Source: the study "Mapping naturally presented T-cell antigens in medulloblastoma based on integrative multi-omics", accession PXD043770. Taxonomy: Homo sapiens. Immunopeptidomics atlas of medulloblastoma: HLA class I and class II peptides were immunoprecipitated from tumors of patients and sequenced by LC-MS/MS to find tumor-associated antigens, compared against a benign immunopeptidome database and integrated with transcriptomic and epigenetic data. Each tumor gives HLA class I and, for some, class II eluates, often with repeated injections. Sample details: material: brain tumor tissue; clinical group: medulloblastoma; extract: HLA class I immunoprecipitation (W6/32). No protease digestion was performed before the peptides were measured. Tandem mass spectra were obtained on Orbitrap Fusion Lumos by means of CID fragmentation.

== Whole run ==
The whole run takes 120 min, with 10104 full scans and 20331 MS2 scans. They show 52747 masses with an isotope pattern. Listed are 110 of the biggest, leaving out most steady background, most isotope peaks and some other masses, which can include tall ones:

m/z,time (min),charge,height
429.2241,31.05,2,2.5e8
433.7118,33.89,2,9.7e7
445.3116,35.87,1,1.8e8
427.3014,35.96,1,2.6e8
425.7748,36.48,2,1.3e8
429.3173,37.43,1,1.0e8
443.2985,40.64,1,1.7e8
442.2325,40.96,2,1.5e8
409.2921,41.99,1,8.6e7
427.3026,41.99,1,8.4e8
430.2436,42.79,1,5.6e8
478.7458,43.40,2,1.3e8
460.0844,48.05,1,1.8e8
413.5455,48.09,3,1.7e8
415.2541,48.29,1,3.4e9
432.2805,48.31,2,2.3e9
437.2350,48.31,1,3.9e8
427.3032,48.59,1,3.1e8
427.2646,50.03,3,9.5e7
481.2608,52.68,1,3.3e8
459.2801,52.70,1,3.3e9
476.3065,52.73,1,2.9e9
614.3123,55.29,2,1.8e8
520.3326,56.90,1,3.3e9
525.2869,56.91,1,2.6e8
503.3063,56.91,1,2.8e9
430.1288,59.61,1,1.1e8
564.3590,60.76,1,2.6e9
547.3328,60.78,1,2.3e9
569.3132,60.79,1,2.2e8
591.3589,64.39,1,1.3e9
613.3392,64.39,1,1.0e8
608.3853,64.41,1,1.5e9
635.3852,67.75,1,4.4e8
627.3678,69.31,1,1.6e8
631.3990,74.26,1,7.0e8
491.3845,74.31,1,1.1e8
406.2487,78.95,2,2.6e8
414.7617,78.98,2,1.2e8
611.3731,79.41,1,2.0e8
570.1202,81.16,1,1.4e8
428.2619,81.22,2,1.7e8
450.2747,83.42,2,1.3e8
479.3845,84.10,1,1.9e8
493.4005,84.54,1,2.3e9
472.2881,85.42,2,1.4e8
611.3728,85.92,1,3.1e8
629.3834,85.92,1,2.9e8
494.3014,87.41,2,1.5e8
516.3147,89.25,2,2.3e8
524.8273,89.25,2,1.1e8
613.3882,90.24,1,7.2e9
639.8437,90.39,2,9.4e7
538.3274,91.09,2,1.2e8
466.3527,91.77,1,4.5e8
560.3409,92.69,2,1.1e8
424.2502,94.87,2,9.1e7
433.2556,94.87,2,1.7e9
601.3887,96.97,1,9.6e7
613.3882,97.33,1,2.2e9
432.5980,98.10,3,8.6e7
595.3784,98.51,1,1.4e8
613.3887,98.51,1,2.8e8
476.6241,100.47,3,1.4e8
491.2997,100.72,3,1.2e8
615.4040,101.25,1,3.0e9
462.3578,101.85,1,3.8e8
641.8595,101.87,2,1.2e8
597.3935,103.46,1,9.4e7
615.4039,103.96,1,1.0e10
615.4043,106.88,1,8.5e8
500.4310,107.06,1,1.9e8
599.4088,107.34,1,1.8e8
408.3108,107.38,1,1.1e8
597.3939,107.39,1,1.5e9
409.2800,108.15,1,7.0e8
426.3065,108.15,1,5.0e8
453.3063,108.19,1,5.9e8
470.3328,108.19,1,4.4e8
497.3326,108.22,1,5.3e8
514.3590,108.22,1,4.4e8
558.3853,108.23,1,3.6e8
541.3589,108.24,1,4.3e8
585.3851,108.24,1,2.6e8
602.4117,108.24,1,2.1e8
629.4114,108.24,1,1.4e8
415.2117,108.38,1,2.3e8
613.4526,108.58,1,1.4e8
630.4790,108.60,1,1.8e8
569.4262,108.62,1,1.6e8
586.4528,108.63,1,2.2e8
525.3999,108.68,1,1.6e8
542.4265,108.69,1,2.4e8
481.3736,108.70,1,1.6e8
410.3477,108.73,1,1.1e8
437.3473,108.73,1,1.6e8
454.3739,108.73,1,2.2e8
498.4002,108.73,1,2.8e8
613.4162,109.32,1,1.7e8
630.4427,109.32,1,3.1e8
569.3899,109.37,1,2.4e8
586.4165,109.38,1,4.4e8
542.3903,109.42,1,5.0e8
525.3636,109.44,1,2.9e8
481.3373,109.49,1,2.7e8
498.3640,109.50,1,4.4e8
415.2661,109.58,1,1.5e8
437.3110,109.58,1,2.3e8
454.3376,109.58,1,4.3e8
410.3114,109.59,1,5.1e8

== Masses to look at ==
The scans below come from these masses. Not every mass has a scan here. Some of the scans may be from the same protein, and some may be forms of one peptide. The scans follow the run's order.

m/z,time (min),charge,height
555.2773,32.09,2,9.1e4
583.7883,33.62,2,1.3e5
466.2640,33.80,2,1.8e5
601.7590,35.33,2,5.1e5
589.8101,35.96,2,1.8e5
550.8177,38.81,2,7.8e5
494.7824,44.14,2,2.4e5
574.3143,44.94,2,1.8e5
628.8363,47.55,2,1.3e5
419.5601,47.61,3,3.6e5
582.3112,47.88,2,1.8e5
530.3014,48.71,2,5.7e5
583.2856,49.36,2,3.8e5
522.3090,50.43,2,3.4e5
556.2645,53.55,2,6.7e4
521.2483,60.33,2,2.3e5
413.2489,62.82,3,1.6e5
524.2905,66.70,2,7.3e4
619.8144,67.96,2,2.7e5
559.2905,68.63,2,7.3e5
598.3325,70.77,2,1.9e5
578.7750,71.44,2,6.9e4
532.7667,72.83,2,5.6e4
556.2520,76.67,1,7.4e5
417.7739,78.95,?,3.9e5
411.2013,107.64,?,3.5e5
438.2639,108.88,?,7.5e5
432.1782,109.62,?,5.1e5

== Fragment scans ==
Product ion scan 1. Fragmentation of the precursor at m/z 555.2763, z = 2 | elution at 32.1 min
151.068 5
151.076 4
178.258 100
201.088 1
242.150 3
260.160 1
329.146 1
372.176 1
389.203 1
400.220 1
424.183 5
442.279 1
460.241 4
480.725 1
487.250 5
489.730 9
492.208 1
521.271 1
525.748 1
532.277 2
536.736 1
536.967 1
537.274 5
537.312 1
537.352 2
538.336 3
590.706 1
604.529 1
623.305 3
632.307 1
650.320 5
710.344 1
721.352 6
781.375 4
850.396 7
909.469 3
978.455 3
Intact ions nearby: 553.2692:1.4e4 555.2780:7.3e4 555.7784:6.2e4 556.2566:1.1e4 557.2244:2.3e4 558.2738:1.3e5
ID: AEKASYAEQL
Conf.: very high, 99%
Fragment matches:
260.16 y2+
389.20 y3+
460.24 y4+
623.31 y5+
710.34 y6+
781.38 y7+
909.47 y8+
201.09 b2+
400.22 b4+
487.25 b5+
650.32 b6+
721.35 b7+
850.40 b8+
978.46 b9+
489.73 b9++
242.15 y2-H2O+
372.18 y3-NH3+
632.31 b6-H2O+
480.73 b9-H2O++
329.15 int. AEQ
492.21 int. YAEQ

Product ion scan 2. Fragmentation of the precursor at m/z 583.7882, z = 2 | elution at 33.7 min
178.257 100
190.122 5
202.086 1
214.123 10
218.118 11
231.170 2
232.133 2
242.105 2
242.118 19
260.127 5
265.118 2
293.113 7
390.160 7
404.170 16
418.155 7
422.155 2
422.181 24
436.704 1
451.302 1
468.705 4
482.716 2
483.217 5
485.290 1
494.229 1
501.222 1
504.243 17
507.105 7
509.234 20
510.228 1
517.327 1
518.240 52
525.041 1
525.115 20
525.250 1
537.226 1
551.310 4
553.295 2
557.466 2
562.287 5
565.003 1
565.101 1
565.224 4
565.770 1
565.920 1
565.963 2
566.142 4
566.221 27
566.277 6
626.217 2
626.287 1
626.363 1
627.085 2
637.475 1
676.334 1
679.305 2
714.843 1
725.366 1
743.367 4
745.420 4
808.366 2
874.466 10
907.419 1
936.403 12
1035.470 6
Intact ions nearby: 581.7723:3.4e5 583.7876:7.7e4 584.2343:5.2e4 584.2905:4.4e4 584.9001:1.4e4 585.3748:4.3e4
ID: YEETRQEVL
Conf.: very high, 99%
Fragment matches:
231.17 y2+
745.42 y6+
874.47 y7+
293.11 b2+
422.16 b3+
679.31 b5+
936.40 b7+
468.71 b7++
1035.47 b8+
518.24 b8++
626.36 y5-H2O+
509.23 b8-H2O++
265.12 a2+

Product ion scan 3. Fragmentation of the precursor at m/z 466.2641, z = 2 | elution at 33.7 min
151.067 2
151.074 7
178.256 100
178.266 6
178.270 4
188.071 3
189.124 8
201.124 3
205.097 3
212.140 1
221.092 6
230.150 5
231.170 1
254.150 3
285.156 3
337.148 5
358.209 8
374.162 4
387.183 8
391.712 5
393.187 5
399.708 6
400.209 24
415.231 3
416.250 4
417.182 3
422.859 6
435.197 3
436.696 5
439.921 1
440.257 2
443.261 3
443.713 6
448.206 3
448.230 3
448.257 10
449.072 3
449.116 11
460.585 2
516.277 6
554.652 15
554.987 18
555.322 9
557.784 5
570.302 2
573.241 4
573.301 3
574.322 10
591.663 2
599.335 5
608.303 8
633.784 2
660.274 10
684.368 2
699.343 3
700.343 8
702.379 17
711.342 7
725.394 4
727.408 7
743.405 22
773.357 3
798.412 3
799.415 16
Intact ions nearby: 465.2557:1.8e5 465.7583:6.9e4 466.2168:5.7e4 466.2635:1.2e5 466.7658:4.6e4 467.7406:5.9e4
ID: TKGAGTGGLGL
Conf.: very high, 99%
Fragment matches:
189.12 y2+
416.25 y5+
574.32 y7+
702.38 y9+
230.15 b2+
358.21 b4+
415.23 b5+
516.28 b6+
573.30 b7+
743.41 b9+
684.37 y9-H2O+
212.14 b2-H2O+
725.39 b9-H2O+
391.71 b10-H2O++
285.16 int. GGLG

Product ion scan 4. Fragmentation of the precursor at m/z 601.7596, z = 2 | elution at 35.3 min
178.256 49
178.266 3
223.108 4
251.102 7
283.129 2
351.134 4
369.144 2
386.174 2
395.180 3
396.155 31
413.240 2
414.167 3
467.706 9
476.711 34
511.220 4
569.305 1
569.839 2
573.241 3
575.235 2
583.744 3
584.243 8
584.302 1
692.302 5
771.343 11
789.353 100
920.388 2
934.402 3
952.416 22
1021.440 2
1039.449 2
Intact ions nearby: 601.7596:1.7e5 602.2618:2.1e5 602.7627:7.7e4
ID: YSYPTGNHTY
Conf.: very high, 99%
Fragment matches:
283.13 y2+
692.30 y6+
789.35 y7+
395.18 y7++
952.42 y8+
476.71 y8++
1039.45 y9+
251.10 b2+
414.17 b3+
511.22 b4+
920.39 b8+
1021.44 b9+
573.24 y5-H2O+
771.34 y7-H2O+
934.40 y8-H2O+
467.71 y8-H2O++
396.16 b3-H2O+
223.11 a2+
386.17 a3+

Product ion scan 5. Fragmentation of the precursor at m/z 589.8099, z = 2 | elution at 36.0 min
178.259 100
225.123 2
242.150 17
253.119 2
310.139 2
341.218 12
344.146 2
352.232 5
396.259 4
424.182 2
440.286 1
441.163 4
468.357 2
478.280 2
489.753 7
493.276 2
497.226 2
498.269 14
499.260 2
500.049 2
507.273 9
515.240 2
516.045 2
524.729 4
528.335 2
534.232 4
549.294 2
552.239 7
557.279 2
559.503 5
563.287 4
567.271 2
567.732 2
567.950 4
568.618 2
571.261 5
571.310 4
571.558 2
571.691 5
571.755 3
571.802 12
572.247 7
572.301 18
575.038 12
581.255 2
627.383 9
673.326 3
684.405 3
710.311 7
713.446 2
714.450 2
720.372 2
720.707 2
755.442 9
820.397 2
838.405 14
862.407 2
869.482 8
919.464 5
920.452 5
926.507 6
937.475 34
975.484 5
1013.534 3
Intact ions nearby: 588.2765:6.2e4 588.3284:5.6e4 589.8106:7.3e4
ID: LQVKGTGANGSF
Conf.: very high, 99%
Fragment matches:
253.12 y2+
310.14 y3+
424.18 y4+
552.24 y6+
710.31 y8+
838.41 y9+
937.48 y10+
242.15 b2+
341.22 b3+
627.38 b6+
684.41 b7+
755.44 b8+
869.48 b9+
926.51 b10+
1013.53 b11+
507.27 b11++
534.23 y6-H2O+
820.40 y9-H2O+
919.46 y10-H2O+
920.45 y10-NH3+
225.12 b2-NH3+
498.27 b11-H2O++

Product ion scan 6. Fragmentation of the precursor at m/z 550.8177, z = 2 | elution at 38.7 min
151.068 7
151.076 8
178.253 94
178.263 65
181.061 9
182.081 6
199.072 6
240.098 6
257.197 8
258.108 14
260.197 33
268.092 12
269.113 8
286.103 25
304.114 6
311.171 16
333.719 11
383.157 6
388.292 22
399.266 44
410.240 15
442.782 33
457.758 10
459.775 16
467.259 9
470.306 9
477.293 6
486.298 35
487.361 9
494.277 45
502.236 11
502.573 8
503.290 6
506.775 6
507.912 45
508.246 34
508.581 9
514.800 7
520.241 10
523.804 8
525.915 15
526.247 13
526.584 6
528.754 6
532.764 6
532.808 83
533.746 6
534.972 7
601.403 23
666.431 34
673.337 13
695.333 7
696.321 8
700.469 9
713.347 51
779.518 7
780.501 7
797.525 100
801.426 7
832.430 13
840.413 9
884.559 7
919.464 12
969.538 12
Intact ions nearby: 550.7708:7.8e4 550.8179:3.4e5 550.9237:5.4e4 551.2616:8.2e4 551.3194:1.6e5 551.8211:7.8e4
ID: [Acetyl]-SSSPVNVKKL
Conf.: very high, 99%
Fragment matches:
260.20 y2+
388.29 y3+
487.36 y4+
601.40 y5+
700.47 y6+
797.53 y7+
399.27 y7++
884.56 y8+
442.78 y8++
486.30 y9++
304.11 b3+
713.35 b7+
969.54 b9+
780.50 y7-NH3+
477.29 y9-H2O++
199.07 b2-H2O+
286.10 b3-H2O+
383.16 b4-H2O+
695.33 b7-H2O+
696.32 b7-NH3+
311.17 int. PVN
410.24 int. PVNV
470.31 int. NVKK
666.43 int. PVNVKK

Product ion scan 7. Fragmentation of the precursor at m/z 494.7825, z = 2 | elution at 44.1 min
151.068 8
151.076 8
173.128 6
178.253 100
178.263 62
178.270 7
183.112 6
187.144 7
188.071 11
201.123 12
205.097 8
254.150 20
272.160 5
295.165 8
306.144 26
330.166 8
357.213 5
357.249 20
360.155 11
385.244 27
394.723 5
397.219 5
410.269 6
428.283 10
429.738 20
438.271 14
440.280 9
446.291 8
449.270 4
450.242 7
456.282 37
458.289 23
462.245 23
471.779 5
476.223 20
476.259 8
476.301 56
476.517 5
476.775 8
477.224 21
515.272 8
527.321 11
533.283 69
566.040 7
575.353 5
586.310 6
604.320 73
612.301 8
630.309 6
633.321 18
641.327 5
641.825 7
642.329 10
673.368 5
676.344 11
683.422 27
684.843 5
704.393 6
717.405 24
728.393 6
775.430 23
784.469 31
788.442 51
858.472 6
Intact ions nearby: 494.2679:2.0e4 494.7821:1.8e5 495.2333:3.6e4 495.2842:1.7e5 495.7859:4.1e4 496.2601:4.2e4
ID: VTALAARTW
Conf.: very high, 99%
Fragment matches:
205.10 y1+
306.14 y2+
462.25 y3+
533.28 y4+
604.32 y5+
717.41 y6+
788.44 y7+
394.72 y7++
201.12 b2+
272.16 b3+
385.24 b4+
456.28 b5+
527.32 b6+
683.42 b7+
784.47 b8+
515.27 y4-H2O+
586.31 y5-H2O+
183.11 b2-H2O+
254.15 b3-H2O+
438.27 b5-H2O+
173.13 a2+
357.25 a4+
357.21 int. TALA
Apparently also in the isolation window: TLAEVSTRL (2+, m/z 495.28): y5+ 575.35, y6+ 704.39, y7+ 775.43, b8+ 858.47

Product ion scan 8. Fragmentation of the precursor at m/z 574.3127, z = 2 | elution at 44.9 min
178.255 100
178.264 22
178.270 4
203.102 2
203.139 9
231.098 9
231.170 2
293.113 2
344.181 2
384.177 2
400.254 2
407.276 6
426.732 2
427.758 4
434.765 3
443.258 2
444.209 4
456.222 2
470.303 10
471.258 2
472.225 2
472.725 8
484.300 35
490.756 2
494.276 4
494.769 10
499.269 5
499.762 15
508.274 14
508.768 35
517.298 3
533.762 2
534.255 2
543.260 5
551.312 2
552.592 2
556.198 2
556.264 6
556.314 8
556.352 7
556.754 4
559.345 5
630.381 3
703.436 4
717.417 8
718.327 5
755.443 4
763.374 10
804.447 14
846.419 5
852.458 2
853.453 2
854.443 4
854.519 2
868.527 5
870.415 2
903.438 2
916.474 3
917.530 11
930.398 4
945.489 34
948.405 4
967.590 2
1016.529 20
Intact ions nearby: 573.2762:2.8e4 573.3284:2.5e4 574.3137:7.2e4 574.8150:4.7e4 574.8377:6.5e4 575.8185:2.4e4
ID: TEISSAEKVAL
Conf.: very high, 99%
Fragment matches:
203.14 y2+
559.35 y5+
630.38 y6+
717.42 y7+
804.45 y8+
917.53 y9+
231.10 b2+
344.18 b3+
718.33 b7+
846.42 b8+
945.49 b9+
1016.53 b10+
508.77 b10++
499.76 b10-H2O++
203.10 a2+

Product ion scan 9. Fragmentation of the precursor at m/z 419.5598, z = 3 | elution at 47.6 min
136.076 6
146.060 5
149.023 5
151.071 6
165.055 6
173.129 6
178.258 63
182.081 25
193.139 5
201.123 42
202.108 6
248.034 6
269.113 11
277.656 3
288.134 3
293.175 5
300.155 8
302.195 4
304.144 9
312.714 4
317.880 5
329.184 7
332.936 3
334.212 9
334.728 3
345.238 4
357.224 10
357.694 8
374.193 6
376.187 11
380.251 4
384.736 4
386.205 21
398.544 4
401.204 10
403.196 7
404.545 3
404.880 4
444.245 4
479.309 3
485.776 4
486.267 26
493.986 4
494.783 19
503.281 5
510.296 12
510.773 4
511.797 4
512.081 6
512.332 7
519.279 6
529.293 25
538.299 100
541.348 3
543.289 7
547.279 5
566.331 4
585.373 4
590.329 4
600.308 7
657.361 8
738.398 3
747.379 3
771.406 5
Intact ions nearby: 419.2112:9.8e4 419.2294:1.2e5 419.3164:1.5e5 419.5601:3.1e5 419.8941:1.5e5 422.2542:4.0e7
ID: RSLEGGFKISY
Conf.: very high, 99%
Fragment matches:
182.08 y1+
269.11 y2+
510.30 y4+
657.36 y5+
329.18 y5++
357.69 y6++
771.41 y7+
386.21 y7++
357.22 b3+
486.27 b4+
543.29 b5+
600.31 b6+
747.38 b7+
374.19 b7++
494.78 b9++
538.30 b10++
485.78 b9-H2O++
529.29 b10-H2O++
173.13 int. SL-CO
201.12 int. SL
300.16 int. LEG
136.08 Imm-Y

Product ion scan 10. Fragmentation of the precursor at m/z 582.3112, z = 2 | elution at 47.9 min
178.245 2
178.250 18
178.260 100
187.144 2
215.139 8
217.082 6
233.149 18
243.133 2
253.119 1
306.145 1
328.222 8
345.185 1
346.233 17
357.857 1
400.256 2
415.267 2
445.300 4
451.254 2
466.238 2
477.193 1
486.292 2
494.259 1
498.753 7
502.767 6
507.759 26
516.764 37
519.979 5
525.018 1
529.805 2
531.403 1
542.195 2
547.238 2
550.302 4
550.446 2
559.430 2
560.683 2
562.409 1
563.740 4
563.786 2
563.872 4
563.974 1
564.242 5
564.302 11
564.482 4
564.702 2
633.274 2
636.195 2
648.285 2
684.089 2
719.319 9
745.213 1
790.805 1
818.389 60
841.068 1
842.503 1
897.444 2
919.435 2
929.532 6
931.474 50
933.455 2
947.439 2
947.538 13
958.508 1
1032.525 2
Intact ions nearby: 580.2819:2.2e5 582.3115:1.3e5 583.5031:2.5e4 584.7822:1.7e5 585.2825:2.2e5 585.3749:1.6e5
ID: SESDKTAVLTL
Conf.: very high, 99%
Fragment matches:
233.15 y2+
346.23 y3+
445.30 y4+
947.54 y9+
217.08 b2+
547.24 b5+
648.29 b6+
719.32 b7+
818.39 b8+
931.47 b9+
466.24 b9++
1032.53 b10+
516.76 b10++
215.14 y2-H2O+
328.22 y3-H2O+
842.50 y8-H2O+
929.53 y9-H2O+
507.76 b10-H2O++
400.26 int. KTAV

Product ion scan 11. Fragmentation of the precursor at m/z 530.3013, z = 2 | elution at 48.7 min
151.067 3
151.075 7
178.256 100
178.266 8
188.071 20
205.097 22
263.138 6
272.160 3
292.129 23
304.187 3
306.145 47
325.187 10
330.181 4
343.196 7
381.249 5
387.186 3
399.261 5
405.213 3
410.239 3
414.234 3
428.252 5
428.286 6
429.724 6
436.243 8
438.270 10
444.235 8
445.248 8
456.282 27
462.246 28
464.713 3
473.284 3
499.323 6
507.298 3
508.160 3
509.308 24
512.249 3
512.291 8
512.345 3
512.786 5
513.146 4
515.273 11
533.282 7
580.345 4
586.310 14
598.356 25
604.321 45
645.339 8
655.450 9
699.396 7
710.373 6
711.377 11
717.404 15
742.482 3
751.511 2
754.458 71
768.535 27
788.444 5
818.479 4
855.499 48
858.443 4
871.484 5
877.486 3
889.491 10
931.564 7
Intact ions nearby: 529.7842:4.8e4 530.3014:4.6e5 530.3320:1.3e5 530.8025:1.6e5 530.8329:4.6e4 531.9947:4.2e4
Compared with scan 7, the neutral mass is about 71.04 Da heavier. The peaks in common include that scan's y1+, y2+, y3+, y4+, y5+, y6+ and y7+. Moved by the same mass: scan 7's b2+ to 272.16 (b3+ here), b3+ to 343.20 (b4+ here), b4+ to 456.28 (b5+ here), b6+ to 598.36 (b7+ here), b7+ to 754.46 (b8+ here).
ID: AVTALAARTW
Conf.: very high, 99%
Fragment matches:
205.10 y1+
306.15 y2+
462.25 y3+
533.28 y4+
604.32 y5+
717.40 y6+
788.44 y7+
889.49 y8+
445.25 y8++
272.16 b3+
343.20 b4+
456.28 b5+
598.36 b7+
754.46 b8+
855.50 b9+
428.25 b9++
444.24 y3-H2O+
515.27 y4-H2O+
586.31 y5-H2O+
699.40 y6-H2O+
871.48 y8-H2O+
436.24 y8-H2O++
325.19 b4-H2O+
438.27 b5-H2O+
509.31 b6-H2O+
580.35 b7-H2O+
428.29 a5+

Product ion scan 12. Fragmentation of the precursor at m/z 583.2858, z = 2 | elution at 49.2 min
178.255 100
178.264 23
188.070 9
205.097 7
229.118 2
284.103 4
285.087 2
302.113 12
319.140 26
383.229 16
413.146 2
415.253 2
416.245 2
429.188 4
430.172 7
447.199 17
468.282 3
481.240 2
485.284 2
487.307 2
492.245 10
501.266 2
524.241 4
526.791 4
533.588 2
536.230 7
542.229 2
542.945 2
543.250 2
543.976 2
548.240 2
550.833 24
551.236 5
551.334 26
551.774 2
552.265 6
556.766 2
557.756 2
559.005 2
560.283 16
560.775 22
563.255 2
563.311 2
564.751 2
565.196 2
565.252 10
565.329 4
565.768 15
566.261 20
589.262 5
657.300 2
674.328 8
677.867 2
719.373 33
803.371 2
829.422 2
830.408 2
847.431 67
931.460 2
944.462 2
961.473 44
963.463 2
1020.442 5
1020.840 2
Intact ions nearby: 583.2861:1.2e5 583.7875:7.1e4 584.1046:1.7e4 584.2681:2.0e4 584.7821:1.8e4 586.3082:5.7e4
ID: KSFENIQNW
Conf.: very high, 99%
Fragment matches:
205.10 y1+
319.14 y2+
447.20 y3+
560.28 y4+
674.33 y5+
803.37 y6+
492.25 b4+
719.37 b6+
847.43 b7+
961.47 b8+
481.24 b8++
302.11 y2-NH3+
429.19 y3-H2O+
430.17 y3-NH3+
657.30 y5-NH3+
1020.44 y8-NH3+
589.26 b5-NH3+
829.42 b7-H2O+
830.41 b7-NH3+

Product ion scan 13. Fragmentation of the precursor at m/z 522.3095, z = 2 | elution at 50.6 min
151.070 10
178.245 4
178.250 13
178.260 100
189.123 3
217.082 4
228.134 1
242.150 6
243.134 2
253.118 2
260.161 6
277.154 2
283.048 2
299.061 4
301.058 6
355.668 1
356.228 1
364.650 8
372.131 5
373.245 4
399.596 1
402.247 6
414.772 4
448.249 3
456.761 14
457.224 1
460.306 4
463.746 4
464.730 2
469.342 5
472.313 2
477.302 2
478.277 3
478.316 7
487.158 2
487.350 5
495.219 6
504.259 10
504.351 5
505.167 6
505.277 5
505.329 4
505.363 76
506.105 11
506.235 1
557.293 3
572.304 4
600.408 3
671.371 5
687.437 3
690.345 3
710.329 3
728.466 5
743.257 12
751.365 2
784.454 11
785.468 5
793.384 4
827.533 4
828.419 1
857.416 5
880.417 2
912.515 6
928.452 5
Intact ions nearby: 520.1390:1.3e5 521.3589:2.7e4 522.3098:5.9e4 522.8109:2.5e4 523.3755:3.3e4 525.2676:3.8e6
ID: SEVQKVLQI
Conf.: very high, 99%
Fragment matches:
260.16 y2+
373.25 y3+
472.31 y4+
600.41 y5+
728.47 y6+
827.53 y7+
217.08 b2+
572.30 b5+
671.37 b6+
784.45 b7+
912.52 b8+
456.76 b8++
242.15 y2-H2O+
243.13 y2-NH3+
448.25 b8-NH3++

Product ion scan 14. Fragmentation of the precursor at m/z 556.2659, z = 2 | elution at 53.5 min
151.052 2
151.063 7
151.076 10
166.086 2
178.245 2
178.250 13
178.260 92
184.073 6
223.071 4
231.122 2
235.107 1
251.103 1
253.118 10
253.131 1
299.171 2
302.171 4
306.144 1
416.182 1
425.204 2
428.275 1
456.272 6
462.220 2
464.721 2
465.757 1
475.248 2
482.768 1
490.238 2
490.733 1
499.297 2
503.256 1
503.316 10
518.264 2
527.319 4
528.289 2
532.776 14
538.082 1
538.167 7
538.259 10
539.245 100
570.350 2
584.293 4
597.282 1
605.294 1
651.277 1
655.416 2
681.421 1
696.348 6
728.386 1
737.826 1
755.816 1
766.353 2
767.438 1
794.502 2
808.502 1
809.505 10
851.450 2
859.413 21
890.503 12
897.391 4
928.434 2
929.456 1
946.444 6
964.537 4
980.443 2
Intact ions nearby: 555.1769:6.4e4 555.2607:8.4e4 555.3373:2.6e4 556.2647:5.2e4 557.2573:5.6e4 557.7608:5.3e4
ID: LTMNHVYSF
Conf.: high, 90%
Fragment matches:
166.09 y1+
253.12 y2+
416.18 y3+
766.35 y6+
897.39 y7+
597.28 b5+
696.35 b6+
859.41 b7+
946.44 b8+
235.11 y2-H2O+
928.43 b8-H2O+
464.72 b8-H2O++

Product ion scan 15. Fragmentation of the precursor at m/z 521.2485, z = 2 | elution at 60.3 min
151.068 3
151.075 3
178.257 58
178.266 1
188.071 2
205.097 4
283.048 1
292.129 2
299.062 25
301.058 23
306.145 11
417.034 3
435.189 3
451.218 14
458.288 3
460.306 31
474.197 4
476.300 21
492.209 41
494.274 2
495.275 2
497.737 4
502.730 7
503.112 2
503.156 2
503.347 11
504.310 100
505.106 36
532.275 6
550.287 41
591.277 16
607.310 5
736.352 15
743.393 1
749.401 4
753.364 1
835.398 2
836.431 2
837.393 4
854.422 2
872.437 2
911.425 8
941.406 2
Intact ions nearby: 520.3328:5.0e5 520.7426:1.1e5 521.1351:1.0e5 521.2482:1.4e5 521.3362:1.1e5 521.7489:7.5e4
ID: TSYVVGETW
Conf.: very high, 99%
Fragment matches:
205.10 y1+
306.15 y2+
435.19 y3+
492.21 y4+
591.28 y5+
451.22 b4+
550.29 b5+
607.31 b6+
736.35 b7+
837.39 b8+
474.20 y4-H2O+
835.40 y7-H2O+
532.28 b5-H2O+

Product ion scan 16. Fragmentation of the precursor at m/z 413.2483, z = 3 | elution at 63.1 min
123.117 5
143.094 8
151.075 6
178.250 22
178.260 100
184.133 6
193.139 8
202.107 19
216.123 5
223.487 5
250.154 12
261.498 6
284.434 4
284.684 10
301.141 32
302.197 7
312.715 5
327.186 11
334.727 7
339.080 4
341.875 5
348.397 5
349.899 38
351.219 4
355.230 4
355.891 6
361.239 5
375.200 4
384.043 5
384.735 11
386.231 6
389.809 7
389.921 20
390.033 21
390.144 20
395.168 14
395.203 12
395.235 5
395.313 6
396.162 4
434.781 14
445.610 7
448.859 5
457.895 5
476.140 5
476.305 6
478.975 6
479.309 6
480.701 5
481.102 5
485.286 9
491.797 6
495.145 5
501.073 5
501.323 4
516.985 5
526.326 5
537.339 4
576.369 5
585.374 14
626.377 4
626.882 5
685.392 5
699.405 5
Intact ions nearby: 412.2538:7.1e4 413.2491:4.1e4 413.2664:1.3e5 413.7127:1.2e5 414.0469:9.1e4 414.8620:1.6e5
ID: unidentified

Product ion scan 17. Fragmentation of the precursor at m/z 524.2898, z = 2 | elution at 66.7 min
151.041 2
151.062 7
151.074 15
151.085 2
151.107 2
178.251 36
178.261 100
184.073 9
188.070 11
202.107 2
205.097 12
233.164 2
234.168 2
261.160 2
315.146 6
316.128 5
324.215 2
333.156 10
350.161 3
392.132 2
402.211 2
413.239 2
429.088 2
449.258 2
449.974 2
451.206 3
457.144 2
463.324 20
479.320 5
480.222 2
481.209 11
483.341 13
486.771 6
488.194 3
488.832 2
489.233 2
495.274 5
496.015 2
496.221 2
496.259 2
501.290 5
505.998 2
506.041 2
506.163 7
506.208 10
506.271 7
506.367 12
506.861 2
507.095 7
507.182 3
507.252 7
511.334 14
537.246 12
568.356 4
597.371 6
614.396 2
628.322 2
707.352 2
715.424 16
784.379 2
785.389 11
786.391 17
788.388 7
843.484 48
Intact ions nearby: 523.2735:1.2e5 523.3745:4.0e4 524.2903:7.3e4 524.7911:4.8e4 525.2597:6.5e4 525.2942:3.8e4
ID: RALGIGFQW
Conf.: very high, 99%
Fragment matches:
205.10 y1+
333.16 y2+
480.22 y3+
537.25 y4+
707.35 y6+
511.33 b5+
568.36 b6+
715.42 b7+
843.48 b8+
315.15 y2-H2O+
316.13 y2-NH3+
413.24 b8-H2O++
483.34 a5+

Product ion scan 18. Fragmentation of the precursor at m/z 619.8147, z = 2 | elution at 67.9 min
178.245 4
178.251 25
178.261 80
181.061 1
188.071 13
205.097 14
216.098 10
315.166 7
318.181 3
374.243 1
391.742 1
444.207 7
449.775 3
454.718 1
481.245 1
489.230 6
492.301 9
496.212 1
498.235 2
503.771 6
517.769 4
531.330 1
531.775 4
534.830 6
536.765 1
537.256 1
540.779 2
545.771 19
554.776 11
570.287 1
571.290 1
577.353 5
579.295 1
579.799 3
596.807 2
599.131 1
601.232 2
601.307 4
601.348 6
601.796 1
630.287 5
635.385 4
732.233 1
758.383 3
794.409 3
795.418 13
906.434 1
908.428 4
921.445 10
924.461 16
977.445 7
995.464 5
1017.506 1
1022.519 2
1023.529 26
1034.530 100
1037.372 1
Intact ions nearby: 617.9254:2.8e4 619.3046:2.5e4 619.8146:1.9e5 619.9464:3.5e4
ID: SQVEWKYIW
Conf.: very high, 99%
Fragment matches:
205.10 y1+
318.18 y2+
481.25 y3+
795.42 y5+
924.46 y6+
1023.53 y7+
216.10 b2+
315.17 b3+
444.21 b4+
630.29 b5+
758.38 b6+
921.45 b7+
1034.53 b8+
517.77 b8++
1017.51 b8-NH3+

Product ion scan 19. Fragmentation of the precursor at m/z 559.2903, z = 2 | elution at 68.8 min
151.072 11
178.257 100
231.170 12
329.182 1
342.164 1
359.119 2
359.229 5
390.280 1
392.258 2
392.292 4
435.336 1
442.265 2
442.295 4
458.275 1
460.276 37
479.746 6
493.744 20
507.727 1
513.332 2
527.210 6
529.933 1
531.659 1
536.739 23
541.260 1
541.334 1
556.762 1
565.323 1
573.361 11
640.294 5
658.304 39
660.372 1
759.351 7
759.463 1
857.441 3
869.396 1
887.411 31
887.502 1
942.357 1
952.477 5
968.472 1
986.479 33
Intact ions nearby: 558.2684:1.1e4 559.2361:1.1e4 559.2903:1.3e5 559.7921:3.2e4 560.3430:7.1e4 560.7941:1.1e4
ID: GEGDSVITQVL
Conf.: very high, 99%
Fragment matches:
231.17 y2+
359.23 y3+
460.28 y4+
573.36 y5+
759.46 y7+
359.12 b4+
658.30 b7+
759.35 b8+
887.41 b9+
986.48 b10+
442.27 y4-H2O+
527.21 b6-H2O+
640.29 b7-H2O+
869.40 b9-H2O+
968.47 b10-H2O+
329.18 int. TQV

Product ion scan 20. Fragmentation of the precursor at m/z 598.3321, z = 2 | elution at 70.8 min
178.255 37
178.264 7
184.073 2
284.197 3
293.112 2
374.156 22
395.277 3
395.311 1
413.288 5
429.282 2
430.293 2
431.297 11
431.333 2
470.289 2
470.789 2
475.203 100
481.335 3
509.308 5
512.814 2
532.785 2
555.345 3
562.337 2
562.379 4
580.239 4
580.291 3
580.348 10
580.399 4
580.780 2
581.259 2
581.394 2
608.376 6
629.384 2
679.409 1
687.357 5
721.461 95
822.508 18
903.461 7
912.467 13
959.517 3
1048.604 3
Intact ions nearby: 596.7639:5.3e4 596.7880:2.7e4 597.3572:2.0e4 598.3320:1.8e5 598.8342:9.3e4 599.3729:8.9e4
ID: LGIPQVITPEE
Conf.: very high, 99%
Fragment matches:
374.16 y3+
475.20 y4+
687.36 y6+
912.47 y8+
284.20 b3+
509.31 b5+
608.38 b6+
721.46 b7+
822.51 b8+
1048.60 b10+

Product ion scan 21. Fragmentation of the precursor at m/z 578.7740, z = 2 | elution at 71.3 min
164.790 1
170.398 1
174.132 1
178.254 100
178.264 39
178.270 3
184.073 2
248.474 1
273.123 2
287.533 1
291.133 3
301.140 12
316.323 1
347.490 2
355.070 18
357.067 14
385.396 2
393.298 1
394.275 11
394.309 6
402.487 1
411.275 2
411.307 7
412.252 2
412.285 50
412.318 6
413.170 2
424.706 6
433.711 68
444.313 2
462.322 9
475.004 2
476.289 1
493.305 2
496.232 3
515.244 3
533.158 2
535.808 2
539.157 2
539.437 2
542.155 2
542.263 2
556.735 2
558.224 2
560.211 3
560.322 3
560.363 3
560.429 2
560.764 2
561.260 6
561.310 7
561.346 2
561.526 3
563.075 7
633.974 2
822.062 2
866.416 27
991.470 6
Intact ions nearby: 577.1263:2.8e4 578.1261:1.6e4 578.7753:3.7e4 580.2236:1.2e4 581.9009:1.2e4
ID: unassigned

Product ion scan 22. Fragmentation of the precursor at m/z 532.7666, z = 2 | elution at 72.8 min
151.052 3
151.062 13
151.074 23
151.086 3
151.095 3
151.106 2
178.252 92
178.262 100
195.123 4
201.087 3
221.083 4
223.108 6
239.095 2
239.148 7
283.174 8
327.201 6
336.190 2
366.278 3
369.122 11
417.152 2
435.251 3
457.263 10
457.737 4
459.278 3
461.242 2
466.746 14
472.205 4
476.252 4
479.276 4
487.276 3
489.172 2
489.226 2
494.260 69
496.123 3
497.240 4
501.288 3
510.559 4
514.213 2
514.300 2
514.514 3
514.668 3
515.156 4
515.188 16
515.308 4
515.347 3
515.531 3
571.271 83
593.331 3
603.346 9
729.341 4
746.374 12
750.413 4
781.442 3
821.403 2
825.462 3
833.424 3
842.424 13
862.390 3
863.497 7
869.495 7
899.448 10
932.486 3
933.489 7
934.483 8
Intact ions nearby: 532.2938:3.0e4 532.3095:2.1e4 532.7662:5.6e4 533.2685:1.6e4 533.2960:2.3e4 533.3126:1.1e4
ID: AIGDDVGTLGF
Conf.: very high, 99%
Fragment matches:
223.11 y2+
336.19 y3+
494.26 y5+
593.33 y6+
472.21 b5+
571.27 b6+
729.34 b8+
842.42 b9+
899.45 b10+
476.25 y5-H2O+
862.39 y9-H2O+

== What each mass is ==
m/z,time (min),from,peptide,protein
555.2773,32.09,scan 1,AEKASYAEQL,NUMA1
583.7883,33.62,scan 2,YEETRQEVL,TACC1
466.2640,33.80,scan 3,TKGAGTGGLGL,FLNA (or a close relative)
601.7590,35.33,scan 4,YSYPTGNHTY,PXN
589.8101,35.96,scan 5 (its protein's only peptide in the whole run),LQVKGTGANGSF,H1-10 (rests on one peptide)
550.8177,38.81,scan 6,[Acetyl]-SSSPVNVKKL,HNRNPU
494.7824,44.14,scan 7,VTALAARTW,ATP5IF1
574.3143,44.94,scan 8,TEISSAEKVAL,MAP4
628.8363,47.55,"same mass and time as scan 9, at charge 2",RSLEGGFKISY,POGZ
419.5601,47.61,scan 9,RSLEGGFKISY,POGZ
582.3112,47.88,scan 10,SESDKTAVLTL,TACC1
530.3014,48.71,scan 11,AVTALAARTW,ATP5IF1
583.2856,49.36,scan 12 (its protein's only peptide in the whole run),KSFENIQNW,RAB13 (rests on one peptide)
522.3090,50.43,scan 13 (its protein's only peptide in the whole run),SEVQKVLQI,ZEB2 (rests on one peptide)
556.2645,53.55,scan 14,LTMNHVYSF,NCKAP1L
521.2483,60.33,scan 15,TSYVVGETW,FN1
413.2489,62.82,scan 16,unknown,-
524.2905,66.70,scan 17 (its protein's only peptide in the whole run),RALGIGFQW,ANTXR1 (rests on one peptide)
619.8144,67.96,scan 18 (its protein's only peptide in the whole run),SQVEWKYIW,NEMP2 (rests on one peptide)
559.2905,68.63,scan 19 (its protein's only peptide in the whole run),GEGDSVITQVL,PSIP1 (rests on one peptide)
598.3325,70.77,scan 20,LGIPQVITPEE,FLNA
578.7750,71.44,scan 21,unknown,-
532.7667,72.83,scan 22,AIGDDVGTLGF,FLNA
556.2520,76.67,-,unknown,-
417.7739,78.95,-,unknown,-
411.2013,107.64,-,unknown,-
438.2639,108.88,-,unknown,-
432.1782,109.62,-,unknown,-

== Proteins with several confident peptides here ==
- Scans 2 and 10: 2 peptides of Transforming acidic coiled-coil-containing protein 1 (TACC1, O75410). These scans cover residues 599-609 and 628-636 of its 805 residues.
- Scans 3, 20 and 22: 3 peptides of Filamin-A (FLNA, P21333). These scans cover residues 236-246, 601-611 and 1092-1102 of its 2647 residues. 1 of the peptides could also come from a close relative.
- Scans 7 and 11: 2 peptides of ATPase inhibitor, mitochondrial (ATP5IF1, Q9UII2). These scans cover residues 2-11 of its 106 residues.